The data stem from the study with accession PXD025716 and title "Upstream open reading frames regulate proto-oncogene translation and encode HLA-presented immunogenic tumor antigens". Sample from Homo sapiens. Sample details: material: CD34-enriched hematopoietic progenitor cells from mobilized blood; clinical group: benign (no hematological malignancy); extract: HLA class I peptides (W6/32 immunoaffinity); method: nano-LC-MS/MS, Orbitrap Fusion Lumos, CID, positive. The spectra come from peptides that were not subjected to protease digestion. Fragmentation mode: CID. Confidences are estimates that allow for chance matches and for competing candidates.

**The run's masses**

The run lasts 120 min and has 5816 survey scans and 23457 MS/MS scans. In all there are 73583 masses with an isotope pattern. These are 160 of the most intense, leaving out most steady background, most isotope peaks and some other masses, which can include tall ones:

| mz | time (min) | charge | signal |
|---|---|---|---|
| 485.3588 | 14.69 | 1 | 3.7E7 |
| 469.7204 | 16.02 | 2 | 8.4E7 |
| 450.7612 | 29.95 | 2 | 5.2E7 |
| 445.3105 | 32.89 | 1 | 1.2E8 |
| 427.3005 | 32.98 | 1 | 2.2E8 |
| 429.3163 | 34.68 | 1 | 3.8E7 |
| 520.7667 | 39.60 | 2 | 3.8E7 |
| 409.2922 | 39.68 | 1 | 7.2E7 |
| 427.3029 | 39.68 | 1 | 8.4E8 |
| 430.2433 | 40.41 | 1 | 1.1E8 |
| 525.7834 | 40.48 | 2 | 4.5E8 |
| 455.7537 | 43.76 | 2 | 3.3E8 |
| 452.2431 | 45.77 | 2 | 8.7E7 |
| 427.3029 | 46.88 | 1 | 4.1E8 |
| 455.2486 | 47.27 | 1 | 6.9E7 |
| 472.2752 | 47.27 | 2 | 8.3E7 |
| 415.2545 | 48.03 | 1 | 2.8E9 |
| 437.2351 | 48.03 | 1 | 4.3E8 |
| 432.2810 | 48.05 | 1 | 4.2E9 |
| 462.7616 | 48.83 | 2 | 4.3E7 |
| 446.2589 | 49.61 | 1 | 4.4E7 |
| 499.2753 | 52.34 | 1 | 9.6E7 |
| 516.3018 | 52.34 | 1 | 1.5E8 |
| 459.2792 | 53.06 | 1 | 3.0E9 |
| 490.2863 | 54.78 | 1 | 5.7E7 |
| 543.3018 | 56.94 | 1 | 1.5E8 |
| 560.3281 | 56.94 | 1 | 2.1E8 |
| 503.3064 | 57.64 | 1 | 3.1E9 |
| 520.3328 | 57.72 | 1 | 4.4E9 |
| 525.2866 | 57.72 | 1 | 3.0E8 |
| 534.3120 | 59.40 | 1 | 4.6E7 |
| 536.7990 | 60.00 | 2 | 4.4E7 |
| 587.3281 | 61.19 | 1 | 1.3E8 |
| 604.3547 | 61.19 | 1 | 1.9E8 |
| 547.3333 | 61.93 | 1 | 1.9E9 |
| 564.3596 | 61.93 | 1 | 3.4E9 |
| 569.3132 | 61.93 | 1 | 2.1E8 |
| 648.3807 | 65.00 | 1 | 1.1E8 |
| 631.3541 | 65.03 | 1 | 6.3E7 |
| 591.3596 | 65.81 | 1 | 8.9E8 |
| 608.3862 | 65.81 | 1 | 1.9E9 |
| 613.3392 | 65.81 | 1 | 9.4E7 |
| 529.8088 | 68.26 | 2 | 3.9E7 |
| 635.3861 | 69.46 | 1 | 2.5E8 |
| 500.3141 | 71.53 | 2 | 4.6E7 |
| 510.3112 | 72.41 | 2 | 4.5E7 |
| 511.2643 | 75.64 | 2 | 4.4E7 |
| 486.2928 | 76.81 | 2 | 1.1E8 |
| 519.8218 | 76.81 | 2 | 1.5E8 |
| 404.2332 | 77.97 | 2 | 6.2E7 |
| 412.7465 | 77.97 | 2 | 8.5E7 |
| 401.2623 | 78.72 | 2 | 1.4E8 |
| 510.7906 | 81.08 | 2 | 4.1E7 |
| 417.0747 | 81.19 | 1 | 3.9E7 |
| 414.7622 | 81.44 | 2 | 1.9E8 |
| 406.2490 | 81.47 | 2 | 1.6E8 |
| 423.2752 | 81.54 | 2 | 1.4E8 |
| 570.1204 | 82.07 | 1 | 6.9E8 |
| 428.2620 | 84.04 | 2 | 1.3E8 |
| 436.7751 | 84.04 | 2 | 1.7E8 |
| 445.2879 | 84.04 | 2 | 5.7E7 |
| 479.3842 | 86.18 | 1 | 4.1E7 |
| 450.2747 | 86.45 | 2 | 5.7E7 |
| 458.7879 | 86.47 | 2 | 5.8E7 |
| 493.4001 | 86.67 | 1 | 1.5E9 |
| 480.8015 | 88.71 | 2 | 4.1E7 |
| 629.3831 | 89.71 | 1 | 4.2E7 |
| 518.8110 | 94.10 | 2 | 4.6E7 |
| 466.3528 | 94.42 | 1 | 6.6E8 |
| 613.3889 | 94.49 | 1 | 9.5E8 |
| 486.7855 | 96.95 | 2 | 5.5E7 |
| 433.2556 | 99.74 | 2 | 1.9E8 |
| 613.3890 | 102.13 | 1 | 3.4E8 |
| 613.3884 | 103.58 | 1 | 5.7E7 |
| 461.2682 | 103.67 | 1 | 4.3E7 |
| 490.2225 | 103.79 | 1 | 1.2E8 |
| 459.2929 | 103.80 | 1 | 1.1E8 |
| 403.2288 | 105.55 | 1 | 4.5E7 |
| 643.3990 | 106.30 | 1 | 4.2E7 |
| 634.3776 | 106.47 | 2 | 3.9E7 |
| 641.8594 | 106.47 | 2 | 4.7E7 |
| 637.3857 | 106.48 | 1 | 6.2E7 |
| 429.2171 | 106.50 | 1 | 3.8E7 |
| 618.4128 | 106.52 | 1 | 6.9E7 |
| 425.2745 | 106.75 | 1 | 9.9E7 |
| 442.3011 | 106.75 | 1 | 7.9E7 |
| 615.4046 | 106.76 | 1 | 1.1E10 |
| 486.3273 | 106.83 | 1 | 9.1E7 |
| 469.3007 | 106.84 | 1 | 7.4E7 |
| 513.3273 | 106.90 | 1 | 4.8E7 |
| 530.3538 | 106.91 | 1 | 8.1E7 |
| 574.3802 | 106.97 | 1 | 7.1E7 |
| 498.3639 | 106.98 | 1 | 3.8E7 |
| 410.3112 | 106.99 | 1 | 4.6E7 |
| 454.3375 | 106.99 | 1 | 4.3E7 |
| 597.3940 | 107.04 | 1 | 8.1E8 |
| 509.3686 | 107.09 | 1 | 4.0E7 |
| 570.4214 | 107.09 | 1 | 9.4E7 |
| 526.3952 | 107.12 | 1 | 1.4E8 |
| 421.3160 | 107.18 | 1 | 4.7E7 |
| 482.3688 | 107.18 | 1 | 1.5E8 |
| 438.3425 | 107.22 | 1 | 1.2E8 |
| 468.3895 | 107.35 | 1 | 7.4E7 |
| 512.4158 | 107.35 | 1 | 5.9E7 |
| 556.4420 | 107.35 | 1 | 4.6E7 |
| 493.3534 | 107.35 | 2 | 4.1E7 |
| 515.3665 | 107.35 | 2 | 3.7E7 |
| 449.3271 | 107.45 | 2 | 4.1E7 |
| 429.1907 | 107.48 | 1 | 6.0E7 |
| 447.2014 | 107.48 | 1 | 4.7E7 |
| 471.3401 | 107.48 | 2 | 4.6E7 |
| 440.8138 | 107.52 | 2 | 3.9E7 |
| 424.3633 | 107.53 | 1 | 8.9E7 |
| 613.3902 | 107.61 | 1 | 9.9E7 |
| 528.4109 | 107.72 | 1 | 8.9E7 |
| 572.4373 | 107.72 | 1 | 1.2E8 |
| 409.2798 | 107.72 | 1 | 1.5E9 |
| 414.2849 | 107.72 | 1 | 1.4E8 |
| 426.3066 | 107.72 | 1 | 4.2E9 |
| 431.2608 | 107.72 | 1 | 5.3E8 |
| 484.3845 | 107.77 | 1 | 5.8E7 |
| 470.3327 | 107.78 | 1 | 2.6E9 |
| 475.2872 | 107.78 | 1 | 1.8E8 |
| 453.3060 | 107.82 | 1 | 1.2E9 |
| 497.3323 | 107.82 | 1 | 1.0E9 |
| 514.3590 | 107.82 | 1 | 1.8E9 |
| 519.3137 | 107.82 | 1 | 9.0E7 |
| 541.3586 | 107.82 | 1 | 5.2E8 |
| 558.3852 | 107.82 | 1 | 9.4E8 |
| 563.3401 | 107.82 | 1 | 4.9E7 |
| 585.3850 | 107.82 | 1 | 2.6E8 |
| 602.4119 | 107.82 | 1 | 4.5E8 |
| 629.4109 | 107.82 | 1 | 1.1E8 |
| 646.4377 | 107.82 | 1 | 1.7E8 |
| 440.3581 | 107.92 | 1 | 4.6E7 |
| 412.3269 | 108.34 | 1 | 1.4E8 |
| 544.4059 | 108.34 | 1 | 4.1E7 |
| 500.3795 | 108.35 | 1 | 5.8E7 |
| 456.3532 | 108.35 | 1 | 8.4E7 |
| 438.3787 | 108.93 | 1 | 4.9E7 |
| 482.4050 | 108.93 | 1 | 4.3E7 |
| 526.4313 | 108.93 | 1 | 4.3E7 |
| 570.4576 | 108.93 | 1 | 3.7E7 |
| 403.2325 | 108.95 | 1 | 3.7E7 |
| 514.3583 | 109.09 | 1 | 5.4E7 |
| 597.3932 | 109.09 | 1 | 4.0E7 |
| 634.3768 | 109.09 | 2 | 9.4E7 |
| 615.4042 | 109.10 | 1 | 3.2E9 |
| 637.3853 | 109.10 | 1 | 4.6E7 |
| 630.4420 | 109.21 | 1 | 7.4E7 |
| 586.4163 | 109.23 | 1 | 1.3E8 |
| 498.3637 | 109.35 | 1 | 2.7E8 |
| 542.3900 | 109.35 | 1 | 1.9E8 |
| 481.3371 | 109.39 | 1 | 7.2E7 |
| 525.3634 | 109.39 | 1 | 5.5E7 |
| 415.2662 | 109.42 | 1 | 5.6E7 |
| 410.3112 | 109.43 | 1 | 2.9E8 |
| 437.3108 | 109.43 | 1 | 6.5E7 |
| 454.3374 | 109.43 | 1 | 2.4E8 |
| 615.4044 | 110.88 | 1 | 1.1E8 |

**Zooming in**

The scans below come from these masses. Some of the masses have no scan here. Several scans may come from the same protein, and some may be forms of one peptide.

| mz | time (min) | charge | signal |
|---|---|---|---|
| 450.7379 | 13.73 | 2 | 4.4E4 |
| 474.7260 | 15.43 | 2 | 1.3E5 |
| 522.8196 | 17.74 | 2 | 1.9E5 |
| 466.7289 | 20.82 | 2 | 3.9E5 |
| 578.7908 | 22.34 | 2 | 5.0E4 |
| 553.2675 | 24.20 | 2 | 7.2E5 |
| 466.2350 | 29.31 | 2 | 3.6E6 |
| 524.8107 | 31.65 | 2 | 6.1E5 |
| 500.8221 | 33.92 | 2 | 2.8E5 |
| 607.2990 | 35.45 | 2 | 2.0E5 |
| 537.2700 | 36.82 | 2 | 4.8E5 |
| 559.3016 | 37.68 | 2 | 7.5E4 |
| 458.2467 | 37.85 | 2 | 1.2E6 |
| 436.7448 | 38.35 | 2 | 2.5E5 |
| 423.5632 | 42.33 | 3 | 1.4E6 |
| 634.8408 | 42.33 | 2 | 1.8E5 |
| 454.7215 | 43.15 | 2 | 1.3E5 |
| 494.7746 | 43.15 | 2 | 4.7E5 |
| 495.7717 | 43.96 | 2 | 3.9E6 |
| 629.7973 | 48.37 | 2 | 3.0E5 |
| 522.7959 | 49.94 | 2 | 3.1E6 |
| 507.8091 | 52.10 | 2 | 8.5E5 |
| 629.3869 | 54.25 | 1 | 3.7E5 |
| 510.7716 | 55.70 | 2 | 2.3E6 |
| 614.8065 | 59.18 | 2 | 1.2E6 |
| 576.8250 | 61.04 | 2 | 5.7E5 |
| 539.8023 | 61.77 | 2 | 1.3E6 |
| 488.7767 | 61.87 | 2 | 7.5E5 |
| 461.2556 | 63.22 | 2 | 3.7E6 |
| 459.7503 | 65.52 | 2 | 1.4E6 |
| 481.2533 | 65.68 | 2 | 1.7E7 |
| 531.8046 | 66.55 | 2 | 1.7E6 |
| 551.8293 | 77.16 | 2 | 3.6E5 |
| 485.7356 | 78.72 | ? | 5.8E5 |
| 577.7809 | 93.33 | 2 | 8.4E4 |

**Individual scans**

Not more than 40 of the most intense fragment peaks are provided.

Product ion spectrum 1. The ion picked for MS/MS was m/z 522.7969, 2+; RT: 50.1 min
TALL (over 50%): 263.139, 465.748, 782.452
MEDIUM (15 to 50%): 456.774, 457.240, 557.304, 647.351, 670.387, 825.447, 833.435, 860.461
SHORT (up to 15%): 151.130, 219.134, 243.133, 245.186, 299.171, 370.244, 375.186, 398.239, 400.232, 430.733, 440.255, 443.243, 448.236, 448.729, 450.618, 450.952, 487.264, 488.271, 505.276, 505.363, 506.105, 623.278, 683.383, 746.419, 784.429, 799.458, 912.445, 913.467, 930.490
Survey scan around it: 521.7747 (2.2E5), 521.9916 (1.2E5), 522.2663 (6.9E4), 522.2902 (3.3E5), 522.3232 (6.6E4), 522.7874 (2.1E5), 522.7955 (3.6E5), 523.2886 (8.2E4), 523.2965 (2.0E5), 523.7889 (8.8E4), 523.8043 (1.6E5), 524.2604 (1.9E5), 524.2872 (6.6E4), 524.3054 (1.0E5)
Fragment annotation:
263.14,y2
647.35,y5
746.42,y6
860.46,y7
430.73,y7^2
299.17,b3
398.24,b4
683.38,b6
782.45,b7
440.26,b8^2
370.24,a4
Top hit: IANVERVPF
Est. probability: 0.99

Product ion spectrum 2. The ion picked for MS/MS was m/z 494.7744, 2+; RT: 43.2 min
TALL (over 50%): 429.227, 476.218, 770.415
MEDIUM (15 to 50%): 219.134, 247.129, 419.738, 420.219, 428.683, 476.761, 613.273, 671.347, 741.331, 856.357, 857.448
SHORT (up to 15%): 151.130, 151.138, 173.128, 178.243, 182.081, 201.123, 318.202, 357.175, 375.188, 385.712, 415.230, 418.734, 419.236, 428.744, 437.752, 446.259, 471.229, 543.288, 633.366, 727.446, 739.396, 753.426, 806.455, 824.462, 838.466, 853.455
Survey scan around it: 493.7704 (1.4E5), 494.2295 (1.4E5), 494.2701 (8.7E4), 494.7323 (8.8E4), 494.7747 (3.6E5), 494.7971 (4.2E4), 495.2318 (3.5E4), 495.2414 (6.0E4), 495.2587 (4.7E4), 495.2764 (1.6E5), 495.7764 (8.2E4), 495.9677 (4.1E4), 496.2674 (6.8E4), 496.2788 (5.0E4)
Fragment annotation:
219.13,y2
318.20,y3
446.26,y4
543.29,b5
671.35,b6
770.42,b7
385.71,b7^2
857.45,b8
429.23,b8^2
201.12,y2-H2O
420.22,b8-H2O^2
Top hit: SRGELQVSL
Est. probability: 0.80
Alternative assignments: GERLSQVSL (prob. 0.20)
More than one peptide fits the precursor and some of the fragments.

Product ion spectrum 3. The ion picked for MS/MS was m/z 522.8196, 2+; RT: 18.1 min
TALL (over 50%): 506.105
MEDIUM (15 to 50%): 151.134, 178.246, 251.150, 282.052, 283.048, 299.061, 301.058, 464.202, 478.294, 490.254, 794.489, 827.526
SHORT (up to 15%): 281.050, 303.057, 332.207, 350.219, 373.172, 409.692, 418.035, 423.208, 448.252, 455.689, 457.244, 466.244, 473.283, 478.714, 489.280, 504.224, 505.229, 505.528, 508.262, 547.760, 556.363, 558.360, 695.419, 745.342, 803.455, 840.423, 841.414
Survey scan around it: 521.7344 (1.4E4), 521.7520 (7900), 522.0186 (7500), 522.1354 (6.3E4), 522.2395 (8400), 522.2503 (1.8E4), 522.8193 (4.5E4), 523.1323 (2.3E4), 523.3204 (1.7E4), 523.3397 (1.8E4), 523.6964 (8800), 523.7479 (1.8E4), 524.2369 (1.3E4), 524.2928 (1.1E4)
Fragment annotation:
558.36,y5
695.42,y6
794.49,y7
251.15,b2
350.22,b3
827.53,b7
478.29,b8^2
332.21,b3-H2O
Top hit: HLVHKLVQA
Est. probability: 0.99

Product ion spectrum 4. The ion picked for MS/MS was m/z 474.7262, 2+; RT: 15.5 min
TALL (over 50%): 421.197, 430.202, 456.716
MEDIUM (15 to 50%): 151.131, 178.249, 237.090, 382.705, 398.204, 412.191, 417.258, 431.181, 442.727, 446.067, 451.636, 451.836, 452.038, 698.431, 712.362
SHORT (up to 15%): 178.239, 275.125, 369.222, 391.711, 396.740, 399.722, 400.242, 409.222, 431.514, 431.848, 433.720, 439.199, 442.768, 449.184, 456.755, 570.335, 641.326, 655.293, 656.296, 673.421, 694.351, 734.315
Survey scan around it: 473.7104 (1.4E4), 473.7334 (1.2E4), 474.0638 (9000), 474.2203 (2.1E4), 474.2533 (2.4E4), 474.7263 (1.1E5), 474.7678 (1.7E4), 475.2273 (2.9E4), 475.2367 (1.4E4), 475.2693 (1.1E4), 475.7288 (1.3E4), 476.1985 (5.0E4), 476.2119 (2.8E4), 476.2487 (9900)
Fragment annotation:
237.09,y2
734.32,y7
641.33,b6
712.36,b7
430.20,b8^2
694.35,b7-H2O
421.20,b8-H2O^2
442.73,parent-CH4SO^2
Top hit: TLHTSTAM[Oxidation]A
Est. probability: 0.99

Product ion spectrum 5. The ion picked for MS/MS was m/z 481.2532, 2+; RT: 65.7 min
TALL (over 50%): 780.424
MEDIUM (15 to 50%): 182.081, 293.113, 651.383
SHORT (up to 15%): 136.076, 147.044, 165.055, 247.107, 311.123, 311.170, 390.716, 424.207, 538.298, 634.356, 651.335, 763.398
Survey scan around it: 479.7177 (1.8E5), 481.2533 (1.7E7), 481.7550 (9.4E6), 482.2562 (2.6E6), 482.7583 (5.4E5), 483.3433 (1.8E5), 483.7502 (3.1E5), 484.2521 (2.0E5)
Fragment annotation:
182.08,y1
311.12,y2
424.21,y3
651.34,y6
311.17,b3
538.30,b6
651.38,b7
780.42,b8
293.11,y2-H2O
634.36,b7-NH3
763.40,b8-NH3
136.08,immonium Y
Top hit: NPVGGLLEY
Est. probability: 0.99

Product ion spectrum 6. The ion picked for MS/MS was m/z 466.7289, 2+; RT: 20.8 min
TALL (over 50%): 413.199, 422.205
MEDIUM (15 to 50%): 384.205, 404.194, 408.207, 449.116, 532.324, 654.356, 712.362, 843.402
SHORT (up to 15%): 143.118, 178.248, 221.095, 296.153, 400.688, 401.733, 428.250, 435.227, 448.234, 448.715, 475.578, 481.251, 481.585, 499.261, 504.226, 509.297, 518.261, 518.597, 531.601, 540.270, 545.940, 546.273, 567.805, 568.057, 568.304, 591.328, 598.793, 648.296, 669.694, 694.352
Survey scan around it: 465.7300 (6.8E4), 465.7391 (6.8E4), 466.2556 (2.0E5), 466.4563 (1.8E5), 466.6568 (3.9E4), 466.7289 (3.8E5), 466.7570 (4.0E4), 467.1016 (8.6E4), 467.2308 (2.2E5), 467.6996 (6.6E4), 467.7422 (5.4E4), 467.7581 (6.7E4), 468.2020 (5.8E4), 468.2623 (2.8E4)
Relative to scan 4, the neutral mass is about 15.99 Da lighter. Shared peaks include scan 4's b7. Shifted by that mass, divided by the ion's charge: that scan's b8^2 to 422.21, y2 to 221.10.
Fragment annotation:
221.10,y2
712.36,b7
843.40,b8
422.21,b8^2
694.35,b7-H2O
413.20,b8-H2O^2
Top hit: TLHTSTAMA
Est. probability: 0.90

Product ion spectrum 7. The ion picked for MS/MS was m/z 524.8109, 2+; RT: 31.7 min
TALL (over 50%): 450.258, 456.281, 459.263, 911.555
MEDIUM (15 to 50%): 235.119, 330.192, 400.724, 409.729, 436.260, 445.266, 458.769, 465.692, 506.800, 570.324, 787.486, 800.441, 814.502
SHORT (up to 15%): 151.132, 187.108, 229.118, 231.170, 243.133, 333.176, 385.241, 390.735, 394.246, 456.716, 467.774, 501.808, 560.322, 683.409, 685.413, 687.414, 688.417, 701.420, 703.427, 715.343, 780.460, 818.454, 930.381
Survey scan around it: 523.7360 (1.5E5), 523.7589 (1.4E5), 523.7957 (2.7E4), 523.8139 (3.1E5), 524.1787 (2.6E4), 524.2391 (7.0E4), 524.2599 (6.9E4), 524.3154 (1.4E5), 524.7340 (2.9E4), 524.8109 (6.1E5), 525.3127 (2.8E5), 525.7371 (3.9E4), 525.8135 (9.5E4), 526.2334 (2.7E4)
Fragment annotation:
231.17,y2
445.27,y4
701.42,y6
814.50,y7
911.56,y8
456.28,y8^2
235.12,b2
703.43,b6
818.45,b7
409.73,b7^2
459.26,b8^2
683.41,y6-H2O
330.19,b3-H2O
685.41,b6-H2O
800.44,b7-H2O
400.72,b7-H2O^2
450.26,b8-H2O^2
Top hit: HPIKQVDVL
Est. probability: 0.99

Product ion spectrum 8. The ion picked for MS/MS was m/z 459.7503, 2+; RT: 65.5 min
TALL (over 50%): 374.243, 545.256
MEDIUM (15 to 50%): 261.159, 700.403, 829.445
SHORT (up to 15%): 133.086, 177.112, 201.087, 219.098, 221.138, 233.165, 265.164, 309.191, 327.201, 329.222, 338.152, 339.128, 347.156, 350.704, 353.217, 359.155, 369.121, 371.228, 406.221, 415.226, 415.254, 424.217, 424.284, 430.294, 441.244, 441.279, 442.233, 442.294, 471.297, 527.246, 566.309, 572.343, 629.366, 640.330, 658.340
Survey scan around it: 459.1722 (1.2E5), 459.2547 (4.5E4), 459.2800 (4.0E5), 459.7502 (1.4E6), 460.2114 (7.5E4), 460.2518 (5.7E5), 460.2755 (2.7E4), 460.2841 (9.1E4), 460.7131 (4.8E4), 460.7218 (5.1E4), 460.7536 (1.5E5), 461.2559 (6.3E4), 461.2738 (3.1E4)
Fragment annotation:
219.10,y2
347.16,y4
545.26,y6
658.34,y7
261.16,b2
374.24,b3
471.30,b4
572.34,b5
629.37,b6
700.40,b7
829.45,b8
201.09,y2-H2O
527.25,y6-H2O
640.33,y7-H2O
233.17,a2
359.16,internal TGAE
Top hit: FLLPTGAEA
Est. probability: 0.99

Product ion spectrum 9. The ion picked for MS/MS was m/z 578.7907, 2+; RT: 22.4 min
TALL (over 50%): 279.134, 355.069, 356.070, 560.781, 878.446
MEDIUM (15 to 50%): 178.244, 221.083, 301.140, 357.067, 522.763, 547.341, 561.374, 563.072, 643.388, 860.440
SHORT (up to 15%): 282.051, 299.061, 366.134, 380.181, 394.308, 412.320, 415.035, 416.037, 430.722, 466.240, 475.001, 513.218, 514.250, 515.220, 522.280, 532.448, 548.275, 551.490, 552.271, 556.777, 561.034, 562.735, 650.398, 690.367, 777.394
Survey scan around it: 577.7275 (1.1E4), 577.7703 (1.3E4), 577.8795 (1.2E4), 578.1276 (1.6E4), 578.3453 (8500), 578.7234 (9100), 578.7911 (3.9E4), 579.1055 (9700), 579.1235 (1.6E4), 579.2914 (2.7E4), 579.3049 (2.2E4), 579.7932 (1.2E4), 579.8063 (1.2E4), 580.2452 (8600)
Fragment annotation:
279.13,y2
380.18,y3
690.37,b6
777.39,b7
878.45,b8
860.44,b8-H2O
430.72,b8-H2O^2
Top hit: LPRDAHSTPY
Est. probability: 0.80

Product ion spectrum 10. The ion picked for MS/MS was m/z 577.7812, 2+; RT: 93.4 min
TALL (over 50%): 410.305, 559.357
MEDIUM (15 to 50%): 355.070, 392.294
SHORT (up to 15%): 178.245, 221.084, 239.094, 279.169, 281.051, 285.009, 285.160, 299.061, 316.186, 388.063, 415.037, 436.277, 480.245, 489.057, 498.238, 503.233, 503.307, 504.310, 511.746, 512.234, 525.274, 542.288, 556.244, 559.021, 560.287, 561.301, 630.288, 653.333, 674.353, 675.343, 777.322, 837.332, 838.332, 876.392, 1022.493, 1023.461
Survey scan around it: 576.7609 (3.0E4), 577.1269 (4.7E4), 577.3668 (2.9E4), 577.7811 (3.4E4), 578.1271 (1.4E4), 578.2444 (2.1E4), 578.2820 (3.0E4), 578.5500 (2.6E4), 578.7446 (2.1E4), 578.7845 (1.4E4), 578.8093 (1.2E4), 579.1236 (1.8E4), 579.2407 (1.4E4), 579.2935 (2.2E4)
Fragment annotation:
279.17,y2
525.27,y4
653.33,y5
630.29,b5
777.32,b6
876.39,b7
1023.46,b8
Top hit: SLDWQM[Oxidation]VFL
Est. probability: 0.90

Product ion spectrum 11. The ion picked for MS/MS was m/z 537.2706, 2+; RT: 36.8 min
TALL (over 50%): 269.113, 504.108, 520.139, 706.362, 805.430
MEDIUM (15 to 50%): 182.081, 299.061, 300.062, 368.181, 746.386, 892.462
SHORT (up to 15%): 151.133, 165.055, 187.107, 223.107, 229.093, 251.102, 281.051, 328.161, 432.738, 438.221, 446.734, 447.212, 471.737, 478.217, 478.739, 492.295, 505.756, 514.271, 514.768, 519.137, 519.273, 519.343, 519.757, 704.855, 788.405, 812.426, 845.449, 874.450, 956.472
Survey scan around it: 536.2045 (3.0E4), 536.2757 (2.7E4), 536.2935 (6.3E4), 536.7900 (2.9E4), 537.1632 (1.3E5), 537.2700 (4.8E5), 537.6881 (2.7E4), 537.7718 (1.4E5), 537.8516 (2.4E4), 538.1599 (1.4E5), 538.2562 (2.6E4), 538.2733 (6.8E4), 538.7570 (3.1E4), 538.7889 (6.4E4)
Fragment annotation:
182.08,y1
269.11,y2
368.18,y3
746.39,y7
845.45,y8
229.09,b2
328.16,b3
706.36,b7
805.43,b8
892.46,b9
446.73,b9^2
251.10,y2-H2O
471.74,y9-NH3^2
788.41,b8-NH3
874.45,b9-H2O
438.22,b9-NH3^2
187.11,internal VS
Top hit: NNVAHGIVSY
Est. probability: 0.99

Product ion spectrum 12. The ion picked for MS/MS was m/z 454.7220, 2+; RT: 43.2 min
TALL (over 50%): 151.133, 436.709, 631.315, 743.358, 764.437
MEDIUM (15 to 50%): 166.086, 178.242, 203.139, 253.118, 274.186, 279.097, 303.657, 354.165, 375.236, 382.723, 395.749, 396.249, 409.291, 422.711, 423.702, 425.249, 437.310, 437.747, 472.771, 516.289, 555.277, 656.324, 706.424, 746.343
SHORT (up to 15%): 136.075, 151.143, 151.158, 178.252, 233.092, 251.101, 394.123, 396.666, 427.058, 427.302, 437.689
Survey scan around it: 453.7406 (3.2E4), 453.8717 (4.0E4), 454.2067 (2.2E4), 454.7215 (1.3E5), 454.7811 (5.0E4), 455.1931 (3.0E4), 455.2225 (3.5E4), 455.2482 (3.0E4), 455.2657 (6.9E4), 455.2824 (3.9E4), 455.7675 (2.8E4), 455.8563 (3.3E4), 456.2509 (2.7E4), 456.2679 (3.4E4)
Fragment annotation:
166.09,y1
253.12,y2
354.17,y3
555.28,b6
656.32,b7
743.36,b8
Top hit: TPTPSATSF
Est. probability: 0.90

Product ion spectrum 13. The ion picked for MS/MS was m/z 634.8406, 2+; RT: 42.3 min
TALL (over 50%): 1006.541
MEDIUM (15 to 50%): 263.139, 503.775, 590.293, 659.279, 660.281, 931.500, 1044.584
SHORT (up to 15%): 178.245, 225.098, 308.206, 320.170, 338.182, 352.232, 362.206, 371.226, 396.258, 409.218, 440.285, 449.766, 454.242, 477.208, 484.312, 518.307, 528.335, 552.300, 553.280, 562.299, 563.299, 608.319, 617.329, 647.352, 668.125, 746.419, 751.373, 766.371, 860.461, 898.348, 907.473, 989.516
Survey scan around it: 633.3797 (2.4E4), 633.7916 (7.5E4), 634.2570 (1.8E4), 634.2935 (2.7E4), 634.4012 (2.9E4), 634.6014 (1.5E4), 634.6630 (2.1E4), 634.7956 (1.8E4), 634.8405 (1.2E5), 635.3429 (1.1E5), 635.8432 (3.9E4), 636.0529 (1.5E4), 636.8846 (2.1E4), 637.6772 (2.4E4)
Compared with scan 1, this peptide measures about 224.09 Da heavier. Recurring here: scan 1's y2, y5, y6 and y7. Shifted by that mass, divided by the ion's charge: that scan's b6 to 907.47 (b8 here), b7 to 1006.54 (b9 here), b8^2 to 552.30 (b10^2 here).
Fragment annotation:
263.14,y2
362.21,y3
518.31,y4
647.35,y5
746.42,y6
860.46,y7
931.50,y8
1044.58,y9
225.10,b2
338.18,b3
409.22,b4
751.37,b7
907.47,b8
454.24,b8^2
1006.54,b9
503.78,b9^2
552.30,b10^2
320.17,b3-H2O
989.52,b9-NH3
Top hit: SHIANVERVPF
Est. probability: 0.99

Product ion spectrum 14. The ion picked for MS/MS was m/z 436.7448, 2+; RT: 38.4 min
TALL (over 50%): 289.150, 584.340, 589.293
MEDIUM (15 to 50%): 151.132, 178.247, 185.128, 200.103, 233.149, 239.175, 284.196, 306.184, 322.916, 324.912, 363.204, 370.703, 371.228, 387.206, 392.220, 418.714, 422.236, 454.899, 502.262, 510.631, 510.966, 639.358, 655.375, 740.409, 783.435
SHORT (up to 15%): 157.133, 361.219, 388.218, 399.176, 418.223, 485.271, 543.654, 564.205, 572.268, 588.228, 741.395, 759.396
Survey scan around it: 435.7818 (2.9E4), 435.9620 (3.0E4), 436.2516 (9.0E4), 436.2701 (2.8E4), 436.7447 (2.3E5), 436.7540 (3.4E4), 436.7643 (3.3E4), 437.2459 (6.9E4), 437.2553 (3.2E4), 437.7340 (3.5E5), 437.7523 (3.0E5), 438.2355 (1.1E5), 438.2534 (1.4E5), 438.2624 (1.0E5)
Fragment annotation:
289.15,y3
388.22,y4
502.26,y6
589.29,y7
185.13,b2
284.20,b3
371.23,b4
485.27,b6
584.34,b7
655.38,b8
783.44,b9
200.10,y2-H2O
572.27,y7-NH3
157.13,a2
Top hit: ALVSGGVAQA
Est. probability: 0.99

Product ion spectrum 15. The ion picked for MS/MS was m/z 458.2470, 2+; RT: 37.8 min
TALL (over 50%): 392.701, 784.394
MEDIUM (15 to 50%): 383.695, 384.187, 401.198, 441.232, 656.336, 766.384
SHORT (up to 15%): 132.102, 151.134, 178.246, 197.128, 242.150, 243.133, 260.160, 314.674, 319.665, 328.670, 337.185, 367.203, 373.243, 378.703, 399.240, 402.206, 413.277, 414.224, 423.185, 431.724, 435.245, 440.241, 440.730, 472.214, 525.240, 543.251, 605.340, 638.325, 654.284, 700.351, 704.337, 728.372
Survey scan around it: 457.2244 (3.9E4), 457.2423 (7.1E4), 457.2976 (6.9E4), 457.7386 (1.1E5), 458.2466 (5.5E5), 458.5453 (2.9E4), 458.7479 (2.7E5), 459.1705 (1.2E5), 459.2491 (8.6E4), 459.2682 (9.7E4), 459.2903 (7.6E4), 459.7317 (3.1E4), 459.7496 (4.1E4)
Fragment annotation:
132.10,y1
260.16,y2
373.24,y3
472.21,b4
543.25,b5
656.34,b6
328.67,b6^2
784.39,b7
392.70,b7^2
242.15,y2-H2O
243.13,y2-NH3
525.24,b5-H2O
638.33,b6-H2O
319.67,b6-H2O^2
766.38,b7-H2O
383.70,b7-H2O^2
384.19,b7-NH3^2
Top hit: ERADALQL
Est. probability: 0.98

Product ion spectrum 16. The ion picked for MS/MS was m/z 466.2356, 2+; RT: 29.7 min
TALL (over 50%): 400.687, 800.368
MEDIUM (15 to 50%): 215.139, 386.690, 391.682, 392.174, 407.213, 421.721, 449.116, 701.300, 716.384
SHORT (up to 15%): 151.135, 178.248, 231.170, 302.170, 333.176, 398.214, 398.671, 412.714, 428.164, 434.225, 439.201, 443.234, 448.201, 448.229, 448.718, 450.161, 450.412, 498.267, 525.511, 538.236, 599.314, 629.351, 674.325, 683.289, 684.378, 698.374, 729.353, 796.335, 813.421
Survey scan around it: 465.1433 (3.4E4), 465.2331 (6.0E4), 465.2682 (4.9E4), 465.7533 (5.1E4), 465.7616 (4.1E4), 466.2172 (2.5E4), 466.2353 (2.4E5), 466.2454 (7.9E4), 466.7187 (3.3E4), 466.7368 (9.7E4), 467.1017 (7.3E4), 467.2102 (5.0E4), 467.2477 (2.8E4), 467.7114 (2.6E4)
Fragment annotation:
231.17,y2
538.24,b5
701.30,b6
800.37,b7
400.69,b7^2
683.29,b6-H2O
391.68,b7-H2O^2
392.17,b7-NH3^2
Top hit: NHQGTYVL
Est. probability: 0.90

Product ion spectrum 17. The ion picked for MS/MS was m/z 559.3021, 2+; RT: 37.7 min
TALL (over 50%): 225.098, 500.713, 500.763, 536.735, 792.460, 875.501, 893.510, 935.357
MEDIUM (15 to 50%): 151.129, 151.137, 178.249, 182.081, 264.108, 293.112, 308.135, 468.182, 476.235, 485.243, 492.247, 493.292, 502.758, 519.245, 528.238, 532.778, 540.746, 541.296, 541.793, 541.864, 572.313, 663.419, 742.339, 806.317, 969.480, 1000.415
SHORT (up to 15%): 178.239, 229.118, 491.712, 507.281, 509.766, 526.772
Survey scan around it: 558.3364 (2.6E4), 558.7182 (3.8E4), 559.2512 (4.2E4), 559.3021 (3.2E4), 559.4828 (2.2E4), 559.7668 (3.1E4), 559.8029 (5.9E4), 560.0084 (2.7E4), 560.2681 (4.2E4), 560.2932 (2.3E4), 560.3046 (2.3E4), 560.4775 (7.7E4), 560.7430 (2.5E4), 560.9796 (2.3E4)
Fragment annotation:
663.42,y5
792.46,y6
893.51,y7
225.10,b2
500.76,b8^2
875.50,y7-H2O
308.14,b3-H2O
492.25,b8-NH3^2
Top hit: SHTEYIIRV
Est. probability: 0.99

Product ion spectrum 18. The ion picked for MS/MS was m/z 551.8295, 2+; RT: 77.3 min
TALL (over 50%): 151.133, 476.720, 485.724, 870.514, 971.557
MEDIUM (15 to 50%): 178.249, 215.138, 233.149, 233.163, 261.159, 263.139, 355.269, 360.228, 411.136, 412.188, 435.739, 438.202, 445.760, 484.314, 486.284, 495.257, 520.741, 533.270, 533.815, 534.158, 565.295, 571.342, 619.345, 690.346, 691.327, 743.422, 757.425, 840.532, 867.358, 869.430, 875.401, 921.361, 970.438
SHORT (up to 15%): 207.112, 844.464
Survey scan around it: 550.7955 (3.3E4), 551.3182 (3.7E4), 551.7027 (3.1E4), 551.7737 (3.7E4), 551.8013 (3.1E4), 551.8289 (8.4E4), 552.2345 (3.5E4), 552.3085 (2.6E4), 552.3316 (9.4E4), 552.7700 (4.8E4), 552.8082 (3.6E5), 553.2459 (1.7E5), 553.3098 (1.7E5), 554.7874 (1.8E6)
Fragment annotation:
233.15,y2
619.35,y5
355.27,b3
484.31,b4
571.34,b5
757.43,b6
870.51,b7
971.56,b8
486.28,b8^2
215.14,y2-H2O
Top hit: KLLESWLTL
Est. probability: 0.99

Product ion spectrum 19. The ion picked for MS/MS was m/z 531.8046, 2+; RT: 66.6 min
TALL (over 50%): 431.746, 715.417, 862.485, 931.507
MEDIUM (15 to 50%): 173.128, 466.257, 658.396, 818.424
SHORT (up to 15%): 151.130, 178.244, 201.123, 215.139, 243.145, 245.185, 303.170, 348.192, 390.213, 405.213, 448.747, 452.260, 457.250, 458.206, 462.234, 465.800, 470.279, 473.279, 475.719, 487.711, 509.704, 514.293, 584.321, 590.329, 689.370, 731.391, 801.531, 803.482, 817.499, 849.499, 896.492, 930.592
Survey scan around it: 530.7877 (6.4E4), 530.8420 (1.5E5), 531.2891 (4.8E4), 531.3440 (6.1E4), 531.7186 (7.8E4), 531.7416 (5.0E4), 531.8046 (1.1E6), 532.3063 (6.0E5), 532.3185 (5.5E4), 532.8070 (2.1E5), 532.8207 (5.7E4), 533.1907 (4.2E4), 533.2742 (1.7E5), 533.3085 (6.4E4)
Fragment annotation:
245.19,y2
473.28,y4
658.40,y6
715.42,y7
862.49,y8
431.75,y8^2
201.12,b2
348.19,b3
405.21,b4
462.23,b5
590.33,b6
818.42,b8
931.51,b9
466.26,b9^2
457.25,b9-H2O^2
173.13,a2
243.15,internal GGK
390.21,internal FGGK
470.28,internal KPMI
Top hit: SLFGGKPMII
Est. probability: 0.99

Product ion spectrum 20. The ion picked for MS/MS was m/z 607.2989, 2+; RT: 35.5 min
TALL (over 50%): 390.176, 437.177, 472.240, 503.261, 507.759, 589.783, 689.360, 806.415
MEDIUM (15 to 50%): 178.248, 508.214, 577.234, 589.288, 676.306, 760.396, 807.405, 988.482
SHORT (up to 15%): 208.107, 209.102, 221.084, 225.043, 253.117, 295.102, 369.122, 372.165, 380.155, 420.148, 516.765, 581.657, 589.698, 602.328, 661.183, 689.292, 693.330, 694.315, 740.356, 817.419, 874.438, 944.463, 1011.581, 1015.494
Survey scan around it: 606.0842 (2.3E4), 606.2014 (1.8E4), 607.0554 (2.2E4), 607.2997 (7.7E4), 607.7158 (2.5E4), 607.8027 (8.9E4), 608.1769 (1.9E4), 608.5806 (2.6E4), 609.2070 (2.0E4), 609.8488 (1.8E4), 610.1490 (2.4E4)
Fragment annotation:
253.12,y2
390.18,y3
503.26,y4
602.33,y5
689.36,y6
760.40,y7
817.42,y8
874.44,y9
988.48,y10
516.77,b11^2
372.17,y3-H2O
208.11,b2-H2O
380.16,b4-NH3
437.18,b5-NH3
508.21,b6-NH3
693.33,b8-H2O
694.32,b8-NH3
806.42,b9-H2O
807.41,b9-NH3
944.46,b10-NH3
472.24,b10-H2O^2
1015.49,b11-NH3
507.76,b11-H2O^2
209.10,internal HA
Top hit: QPNGGASVIHAY
Est. probability: 0.99

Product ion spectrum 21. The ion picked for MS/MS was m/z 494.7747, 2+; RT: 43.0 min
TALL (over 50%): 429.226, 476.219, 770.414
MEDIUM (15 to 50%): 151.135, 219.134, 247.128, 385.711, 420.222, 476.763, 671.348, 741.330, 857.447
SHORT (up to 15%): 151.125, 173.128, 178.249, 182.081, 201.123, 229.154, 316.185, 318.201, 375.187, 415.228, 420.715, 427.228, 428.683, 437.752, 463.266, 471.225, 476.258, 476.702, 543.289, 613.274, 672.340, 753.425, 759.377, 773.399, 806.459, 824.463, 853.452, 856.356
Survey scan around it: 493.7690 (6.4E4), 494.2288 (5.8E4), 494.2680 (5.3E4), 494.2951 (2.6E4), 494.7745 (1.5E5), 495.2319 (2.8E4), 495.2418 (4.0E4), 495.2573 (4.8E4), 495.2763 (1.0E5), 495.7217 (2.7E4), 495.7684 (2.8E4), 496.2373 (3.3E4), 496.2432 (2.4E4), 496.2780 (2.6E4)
Fragment annotation:
219.13,y2
318.20,y3
543.29,b5
671.35,b6
770.41,b7
385.71,b7^2
857.45,b8
429.23,b8^2
201.12,y2-H2O
420.22,b8-H2O^2
420.72,b8-NH3^2
Top hit: SRGELQVSL
Est. probability: 0.75
Alternative assignments: GERLSQVSL (prob. 0.20)
More than one peptide fits the precursor and some of the fragments.

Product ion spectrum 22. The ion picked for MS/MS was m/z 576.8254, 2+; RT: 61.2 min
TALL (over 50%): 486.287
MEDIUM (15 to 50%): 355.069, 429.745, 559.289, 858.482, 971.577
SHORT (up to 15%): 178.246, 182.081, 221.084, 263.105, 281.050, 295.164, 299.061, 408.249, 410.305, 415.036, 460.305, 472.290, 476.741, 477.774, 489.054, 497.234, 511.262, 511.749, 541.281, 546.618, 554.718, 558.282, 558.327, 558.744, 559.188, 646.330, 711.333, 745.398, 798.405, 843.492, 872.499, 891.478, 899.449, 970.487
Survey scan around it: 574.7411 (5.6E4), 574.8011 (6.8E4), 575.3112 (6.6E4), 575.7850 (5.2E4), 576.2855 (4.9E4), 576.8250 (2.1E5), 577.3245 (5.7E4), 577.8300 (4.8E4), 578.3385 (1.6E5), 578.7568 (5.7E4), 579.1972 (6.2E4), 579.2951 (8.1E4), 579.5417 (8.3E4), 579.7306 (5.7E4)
Fragment annotation:
182.08,y1
295.16,y2
408.25,y3
745.40,b6
858.48,b7
429.75,b7^2
486.29,b8^2
477.77,b8-NH3^2
Top hit: NRVIFDLIY
Est. probability: 0.80

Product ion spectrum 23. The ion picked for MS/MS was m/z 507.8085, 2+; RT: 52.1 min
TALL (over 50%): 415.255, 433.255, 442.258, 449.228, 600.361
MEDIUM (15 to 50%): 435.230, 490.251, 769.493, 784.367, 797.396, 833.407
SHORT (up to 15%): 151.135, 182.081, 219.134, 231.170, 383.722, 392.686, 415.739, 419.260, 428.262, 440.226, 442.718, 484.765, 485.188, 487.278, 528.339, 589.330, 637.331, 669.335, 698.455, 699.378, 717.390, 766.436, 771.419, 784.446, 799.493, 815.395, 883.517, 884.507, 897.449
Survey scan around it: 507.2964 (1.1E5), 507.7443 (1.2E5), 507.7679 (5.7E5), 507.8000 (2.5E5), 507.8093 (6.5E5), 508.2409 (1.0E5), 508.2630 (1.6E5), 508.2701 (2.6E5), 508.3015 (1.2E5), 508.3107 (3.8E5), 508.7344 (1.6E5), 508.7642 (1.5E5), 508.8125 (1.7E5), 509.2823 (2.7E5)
Fragment annotation:
231.17,y2
415.26,y4
528.34,y5
487.28,b4
600.36,b5
784.45,b7
883.52,b8
442.26,b8^2
766.44,b7-H2O
383.72,b7-H2O^2
433.26,b8-H2O^2
Top hit: HHLVIPSVL
Est. probability: 0.99

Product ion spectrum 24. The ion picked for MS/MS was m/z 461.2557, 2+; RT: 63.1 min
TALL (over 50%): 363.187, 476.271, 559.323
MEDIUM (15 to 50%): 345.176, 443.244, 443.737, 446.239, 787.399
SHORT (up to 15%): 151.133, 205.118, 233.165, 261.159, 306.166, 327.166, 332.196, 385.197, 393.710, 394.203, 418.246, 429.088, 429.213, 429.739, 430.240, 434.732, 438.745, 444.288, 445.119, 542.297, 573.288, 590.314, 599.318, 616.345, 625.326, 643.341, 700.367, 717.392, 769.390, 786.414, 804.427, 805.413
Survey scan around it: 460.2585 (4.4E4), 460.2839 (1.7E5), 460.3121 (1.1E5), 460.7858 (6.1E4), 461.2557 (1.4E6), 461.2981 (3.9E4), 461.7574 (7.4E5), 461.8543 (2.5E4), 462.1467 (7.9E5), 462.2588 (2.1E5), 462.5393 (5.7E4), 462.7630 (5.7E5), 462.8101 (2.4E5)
Fragment annotation:
205.12,y2
306.17,y3
363.19,y4
476.27,y5
590.31,y6
261.16,b2
332.20,b3
446.24,b4
559.32,b5
616.35,b6
717.39,b7
804.43,b8
345.18,y4-H2O
573.29,y6-NH3
643.34,y7-H2O
429.21,b4-NH3
542.30,b5-NH3
599.32,b6-NH3
700.37,b7-NH3
786.41,b8-H2O
787.40,b8-NH3
233.17,a2
418.25,a4
Top hit: FLANIGTSV
Est. probability: 0.99

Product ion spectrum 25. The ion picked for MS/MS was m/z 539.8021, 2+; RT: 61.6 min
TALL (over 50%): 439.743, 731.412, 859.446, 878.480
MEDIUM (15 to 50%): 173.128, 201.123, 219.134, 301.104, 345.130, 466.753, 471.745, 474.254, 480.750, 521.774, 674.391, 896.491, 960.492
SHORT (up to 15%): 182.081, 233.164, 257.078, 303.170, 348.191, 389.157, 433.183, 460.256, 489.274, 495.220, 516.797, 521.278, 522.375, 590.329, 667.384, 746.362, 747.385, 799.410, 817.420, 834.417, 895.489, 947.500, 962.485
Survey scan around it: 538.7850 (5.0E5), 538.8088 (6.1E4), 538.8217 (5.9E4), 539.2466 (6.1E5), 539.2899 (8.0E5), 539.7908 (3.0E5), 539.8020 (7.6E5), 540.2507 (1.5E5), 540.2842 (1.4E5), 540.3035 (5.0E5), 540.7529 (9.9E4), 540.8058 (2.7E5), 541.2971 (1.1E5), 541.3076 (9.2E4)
Relative to scan 19, this peptide measures about 15.99 Da heavier. The peaks in common include scan 19's b2, b3 and b6. Moved by the same mass, divided by the ion's charge: that scan's b8 to 834.42, b9 to 947.50, b9^2 to 474.25, y4 to 489.27, y6 to 674.39.
Fragment annotation:
489.27,y4
674.39,y6
731.41,y7
878.48,y8
439.74,y8^2
201.12,b2
348.19,b3
590.33,b6
834.42,b8
947.50,b9
474.25,b9^2
173.13,a2
Top hit: SLFGGKPM[Oxidation]II
Est. probability: 0.99
Probably mixed in: FLSHNFLTV (2+, m/z 539.29): y2 219.13, b6 746.36, y7 817.42, b7 859.45, b8 960.49

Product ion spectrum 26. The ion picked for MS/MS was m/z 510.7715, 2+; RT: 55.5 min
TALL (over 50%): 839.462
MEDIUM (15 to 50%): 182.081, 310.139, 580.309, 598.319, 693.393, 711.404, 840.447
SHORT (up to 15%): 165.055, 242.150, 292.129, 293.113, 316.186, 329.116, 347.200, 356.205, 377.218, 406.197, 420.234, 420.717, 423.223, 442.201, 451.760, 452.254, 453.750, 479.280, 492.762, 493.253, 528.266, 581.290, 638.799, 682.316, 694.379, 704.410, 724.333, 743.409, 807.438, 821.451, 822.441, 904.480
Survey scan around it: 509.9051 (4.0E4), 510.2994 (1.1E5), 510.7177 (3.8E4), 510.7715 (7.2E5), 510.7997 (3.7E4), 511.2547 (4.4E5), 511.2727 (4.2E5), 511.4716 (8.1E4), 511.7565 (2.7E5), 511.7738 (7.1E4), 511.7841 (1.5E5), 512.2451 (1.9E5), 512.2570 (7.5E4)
Fragment annotation:
182.08,y1
310.14,y2
423.22,y3
598.32,b5
711.40,b6
839.46,b7
292.13,y2-H2O
293.11,y2-NH3
406.20,y3-NH3
452.25,b4-H2O
580.31,b5-H2O
581.29,b5-NH3
693.39,b6-H2O
694.38,b6-NH3
821.45,b7-H2O
822.44,b7-NH3
242.15,internal LQ
Top hit: QDLLQLQY
Est. probability: 0.75

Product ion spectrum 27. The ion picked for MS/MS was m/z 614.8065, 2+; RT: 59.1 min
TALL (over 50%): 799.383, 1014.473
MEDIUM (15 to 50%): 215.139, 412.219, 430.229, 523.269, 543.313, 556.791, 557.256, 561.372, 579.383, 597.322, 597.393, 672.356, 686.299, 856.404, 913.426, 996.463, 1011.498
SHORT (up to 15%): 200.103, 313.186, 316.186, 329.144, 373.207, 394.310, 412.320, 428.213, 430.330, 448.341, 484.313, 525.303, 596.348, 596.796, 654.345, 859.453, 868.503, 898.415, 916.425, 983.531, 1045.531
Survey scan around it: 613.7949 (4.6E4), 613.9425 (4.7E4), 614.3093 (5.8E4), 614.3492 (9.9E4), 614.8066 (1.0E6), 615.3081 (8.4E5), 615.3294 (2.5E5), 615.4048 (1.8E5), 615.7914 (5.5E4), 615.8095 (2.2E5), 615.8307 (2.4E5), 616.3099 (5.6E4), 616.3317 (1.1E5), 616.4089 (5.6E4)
Fragment annotation:
215.14,y2
316.19,y3
373.21,y4
430.23,y5
543.31,y6
672.36,y7
916.43,y9
200.10,b2
313.19,b3
428.21,b4
557.26,b5
686.30,b6
799.38,b7
856.40,b8
913.43,b9
1014.47,b10
412.22,y5-H2O
525.30,y6-H2O
654.35,y7-H2O
898.42,y9-H2O
1011.50,y10-H2O
996.46,b10-H2O
Top hit: AQLDEELGGTPV
Est. probability: 0.99
Probably mixed in: ALWGKVNVDEV (2+, m/z 615.33): y8 859.45, b8 868.50, b9 983.53, y9 1045.53

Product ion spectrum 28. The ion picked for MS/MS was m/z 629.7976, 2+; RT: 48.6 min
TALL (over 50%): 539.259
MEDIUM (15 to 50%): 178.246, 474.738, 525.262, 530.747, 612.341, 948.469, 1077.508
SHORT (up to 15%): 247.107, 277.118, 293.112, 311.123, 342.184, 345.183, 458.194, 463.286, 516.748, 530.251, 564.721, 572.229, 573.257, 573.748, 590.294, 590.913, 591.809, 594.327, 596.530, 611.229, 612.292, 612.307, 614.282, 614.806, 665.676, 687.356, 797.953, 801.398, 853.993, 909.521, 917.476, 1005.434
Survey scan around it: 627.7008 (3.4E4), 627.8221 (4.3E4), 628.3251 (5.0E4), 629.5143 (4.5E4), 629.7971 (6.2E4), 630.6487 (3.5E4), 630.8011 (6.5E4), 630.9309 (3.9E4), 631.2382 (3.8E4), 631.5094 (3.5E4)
Fragment annotation:
311.12,y2
458.19,y3
572.23,y4
1005.43,y9
687.36,b7
801.40,b8
948.47,b9
474.74,b9^2
1077.51,b10
539.26,b10^2
293.11,y2-H2O
530.25,b10-H2O^2
530.75,b10-NH3^2
277.12,internal FE
Top hit: RPFASGANFEY
Est. probability: 0.99

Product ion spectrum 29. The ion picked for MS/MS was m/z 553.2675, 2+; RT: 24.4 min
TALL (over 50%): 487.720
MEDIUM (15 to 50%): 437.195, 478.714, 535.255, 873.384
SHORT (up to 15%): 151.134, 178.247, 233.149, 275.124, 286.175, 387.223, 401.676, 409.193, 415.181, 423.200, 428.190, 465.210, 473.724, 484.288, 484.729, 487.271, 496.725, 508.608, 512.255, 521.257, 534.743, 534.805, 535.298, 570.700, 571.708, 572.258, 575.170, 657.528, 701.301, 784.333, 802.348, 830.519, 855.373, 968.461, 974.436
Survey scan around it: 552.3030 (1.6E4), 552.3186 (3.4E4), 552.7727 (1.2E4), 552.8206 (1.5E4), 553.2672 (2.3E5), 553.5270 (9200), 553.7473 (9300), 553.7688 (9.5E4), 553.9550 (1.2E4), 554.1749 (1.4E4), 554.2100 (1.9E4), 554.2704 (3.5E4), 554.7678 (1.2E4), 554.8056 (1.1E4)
Fragment annotation:
233.15,y2
968.46,y8
409.19,b3
572.26,b4
701.30,b5
802.35,b6
401.68,b6^2
873.38,b7
437.20,b7^2
974.44,b8
487.72,b8^2
286.18,y3-H2O
387.22,y4-H2O
784.33,b6-H2O
855.37,b7-H2O
428.19,b7-H2O^2
478.71,b8-H2O^2
Top hit: HRDYETATL
Est. probability: 0.99

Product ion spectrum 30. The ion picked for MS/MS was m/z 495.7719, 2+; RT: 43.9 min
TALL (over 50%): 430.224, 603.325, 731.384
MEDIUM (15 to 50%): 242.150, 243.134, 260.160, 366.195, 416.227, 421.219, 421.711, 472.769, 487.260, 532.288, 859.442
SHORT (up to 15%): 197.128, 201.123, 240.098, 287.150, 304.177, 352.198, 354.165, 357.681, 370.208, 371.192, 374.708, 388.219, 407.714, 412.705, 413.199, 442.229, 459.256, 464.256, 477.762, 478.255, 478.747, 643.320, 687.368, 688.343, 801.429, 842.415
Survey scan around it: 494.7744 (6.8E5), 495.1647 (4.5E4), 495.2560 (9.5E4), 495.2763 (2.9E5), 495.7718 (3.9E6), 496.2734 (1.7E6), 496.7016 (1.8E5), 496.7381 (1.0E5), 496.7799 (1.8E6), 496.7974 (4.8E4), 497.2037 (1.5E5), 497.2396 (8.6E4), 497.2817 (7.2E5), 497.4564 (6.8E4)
Fragment annotation:
260.16,y2
388.22,y3
459.26,y4
687.37,y6
304.18,b2
532.29,b4
603.33,b5
731.38,b6
366.20,b6^2
859.44,b7
430.22,b7^2
242.15,y2-H2O
243.13,y2-NH3
370.21,y3-H2O
371.19,y3-NH3
442.23,y4-NH3
287.15,b2-NH3
357.68,b6-NH3^2
842.42,b7-NH3
421.22,b7-H2O^2
421.71,b7-NH3^2
487.26,parent-NH3^2
Top hit: FRDIAQQL
Est. probability: 0.99

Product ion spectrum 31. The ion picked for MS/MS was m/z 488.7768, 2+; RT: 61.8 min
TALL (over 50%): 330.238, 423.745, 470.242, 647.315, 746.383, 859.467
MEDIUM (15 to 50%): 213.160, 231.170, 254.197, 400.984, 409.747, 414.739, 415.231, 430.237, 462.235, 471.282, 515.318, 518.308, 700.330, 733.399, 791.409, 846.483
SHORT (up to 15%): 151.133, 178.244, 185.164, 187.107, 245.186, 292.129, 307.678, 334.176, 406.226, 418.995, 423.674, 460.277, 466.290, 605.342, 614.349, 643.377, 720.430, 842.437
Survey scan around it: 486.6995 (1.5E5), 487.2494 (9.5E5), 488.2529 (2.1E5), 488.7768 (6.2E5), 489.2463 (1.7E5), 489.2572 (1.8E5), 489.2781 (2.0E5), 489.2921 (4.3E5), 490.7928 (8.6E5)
Fragment annotation:
231.17,y2
330.24,y3
515.32,y5
643.38,y6
334.18,b3
462.24,b4
647.32,b6
746.38,b7
859.47,b8
213.16,y2-H2O
842.44,b8-NH3
Top hit: GLYQGQVLV
Est. probability: 0.99
Probably mixed in: TRFLSQLL (2+, m/z 489.29): y2 245.19, y4 460.28, b4 518.31, b5 605.34, y6 720.43, b6 733.40, b7 846.48

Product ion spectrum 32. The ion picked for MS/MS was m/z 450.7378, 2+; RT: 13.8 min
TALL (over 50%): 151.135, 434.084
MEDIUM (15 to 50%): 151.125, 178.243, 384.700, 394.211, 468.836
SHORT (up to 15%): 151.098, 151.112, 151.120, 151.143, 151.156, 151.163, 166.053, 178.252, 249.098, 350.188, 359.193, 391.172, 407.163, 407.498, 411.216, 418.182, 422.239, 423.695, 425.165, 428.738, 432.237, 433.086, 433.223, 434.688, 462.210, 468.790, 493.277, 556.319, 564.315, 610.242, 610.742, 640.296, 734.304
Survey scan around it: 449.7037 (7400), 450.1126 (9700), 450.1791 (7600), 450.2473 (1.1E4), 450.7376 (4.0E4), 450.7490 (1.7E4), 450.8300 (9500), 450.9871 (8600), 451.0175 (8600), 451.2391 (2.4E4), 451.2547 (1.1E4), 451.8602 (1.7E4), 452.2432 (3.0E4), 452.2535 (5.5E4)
Fragment annotation:
422.24,y4
493.28,y5
564.32,y6
249.10,b2-NH3
391.17,b4-NH3
462.21,b5-NH3
359.19,b8-H2O^2
Top hit: QHAAAGKAF
Est. probability: 0.90

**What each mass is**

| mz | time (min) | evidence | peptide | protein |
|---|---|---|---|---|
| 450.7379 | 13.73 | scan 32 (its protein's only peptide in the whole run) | QHAAAGKAF | IQGAP3 (rests on one peptide) |
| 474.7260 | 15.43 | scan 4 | TLHTSTAM[Oxidation]A | GSN |
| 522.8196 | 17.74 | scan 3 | HLVHKLVQA | EP300 (or a close relative) |
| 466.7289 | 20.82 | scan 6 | TLHTSTAMA | GSN |
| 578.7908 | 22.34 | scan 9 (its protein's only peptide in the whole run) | LPRDAHSTPY (uncertain) | TUBGCP3, if the peptide is right (rests on one peptide) |
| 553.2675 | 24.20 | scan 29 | HRDYETATL | ACTN4 |
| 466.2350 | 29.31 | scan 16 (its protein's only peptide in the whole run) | NHQGTYVL | TRAPPC6A (rests on one peptide) |
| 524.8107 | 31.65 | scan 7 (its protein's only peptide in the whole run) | HPIKQVDVL | STN1 (rests on one peptide) |
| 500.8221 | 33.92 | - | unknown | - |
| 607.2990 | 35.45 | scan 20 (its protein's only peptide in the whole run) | QPNGGASVIHAY | RSBN1L (rests on one peptide) |
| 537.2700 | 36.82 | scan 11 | NNVAHGIVSY | CTSG |
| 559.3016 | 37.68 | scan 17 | SHTEYIIRV | PXK |
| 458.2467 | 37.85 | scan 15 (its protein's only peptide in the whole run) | ERADALQL | JMJD6 (rests on one peptide) |
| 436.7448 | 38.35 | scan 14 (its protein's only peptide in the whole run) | ALVSGGVAQA | COP1 (rests on one peptide) |
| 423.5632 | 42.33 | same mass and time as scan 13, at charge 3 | SHIANVERVPF | GSN |
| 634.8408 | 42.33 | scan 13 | SHIANVERVPF | GSN |
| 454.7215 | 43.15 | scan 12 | TPTPSATSF | ADAR |
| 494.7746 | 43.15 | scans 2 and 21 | SRGELQVSL (uncertain) | SYT11, if the peptide is right |
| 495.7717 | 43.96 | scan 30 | FRDIAQQL | PLIN3 |
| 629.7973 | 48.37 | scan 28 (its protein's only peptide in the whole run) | RPFASGANFEY | ECHS1 (rests on one peptide) |
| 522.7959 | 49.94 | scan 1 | IANVERVPF | GSN |
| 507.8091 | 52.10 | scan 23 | HHLVIPSVL | MMS19 |
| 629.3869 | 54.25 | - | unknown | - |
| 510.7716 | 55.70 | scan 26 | QDLLQLQY (uncertain) | - |
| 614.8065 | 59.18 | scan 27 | AQLDEELGGTPV | GSN |
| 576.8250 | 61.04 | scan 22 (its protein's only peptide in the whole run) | NRVIFDLIY (uncertain) | ANKRD36 (or a close relative), if the peptide is right (rests on one peptide) |
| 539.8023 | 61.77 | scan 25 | SLFGGKPM[Oxidation]II | GSN |
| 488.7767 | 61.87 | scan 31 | GLYQGQVLV | USP4 (or a close relative) |
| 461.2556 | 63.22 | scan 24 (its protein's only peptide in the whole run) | FLANIGTSV | APPL1 (rests on one peptide) |
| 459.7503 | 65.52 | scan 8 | FLLPTGAEA | CTSG |
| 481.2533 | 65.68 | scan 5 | NPVGGLLEY | ADAR |
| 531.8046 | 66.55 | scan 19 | SLFGGKPMII | GSN |
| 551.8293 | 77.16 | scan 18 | KLLESWLTL | XPO4 |
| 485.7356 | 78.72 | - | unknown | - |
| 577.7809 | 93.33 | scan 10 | SLDWQM[Oxidation]VFL | GRK2 |

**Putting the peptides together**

- Scans 1, 4, 6, 13, 19, 25 and 27: 5 peptides of Gelsolin (GSN, P06396). These scans cover residues 412-422, 426-434, 511-522 and 537-546 of its 782 residues.
- Scans 5 and 12: 2 peptides of Double-stranded RNA-specific adenosine deaminase (ADAR, P55265). These scans cover residues 601-609 and 726-734 of its 1226 residues.
- Scans 8 and 11: 2 peptides of Cathepsin G (CTSG, P08311). These scans cover residues 10-18 and 208-217 of its 255 residues.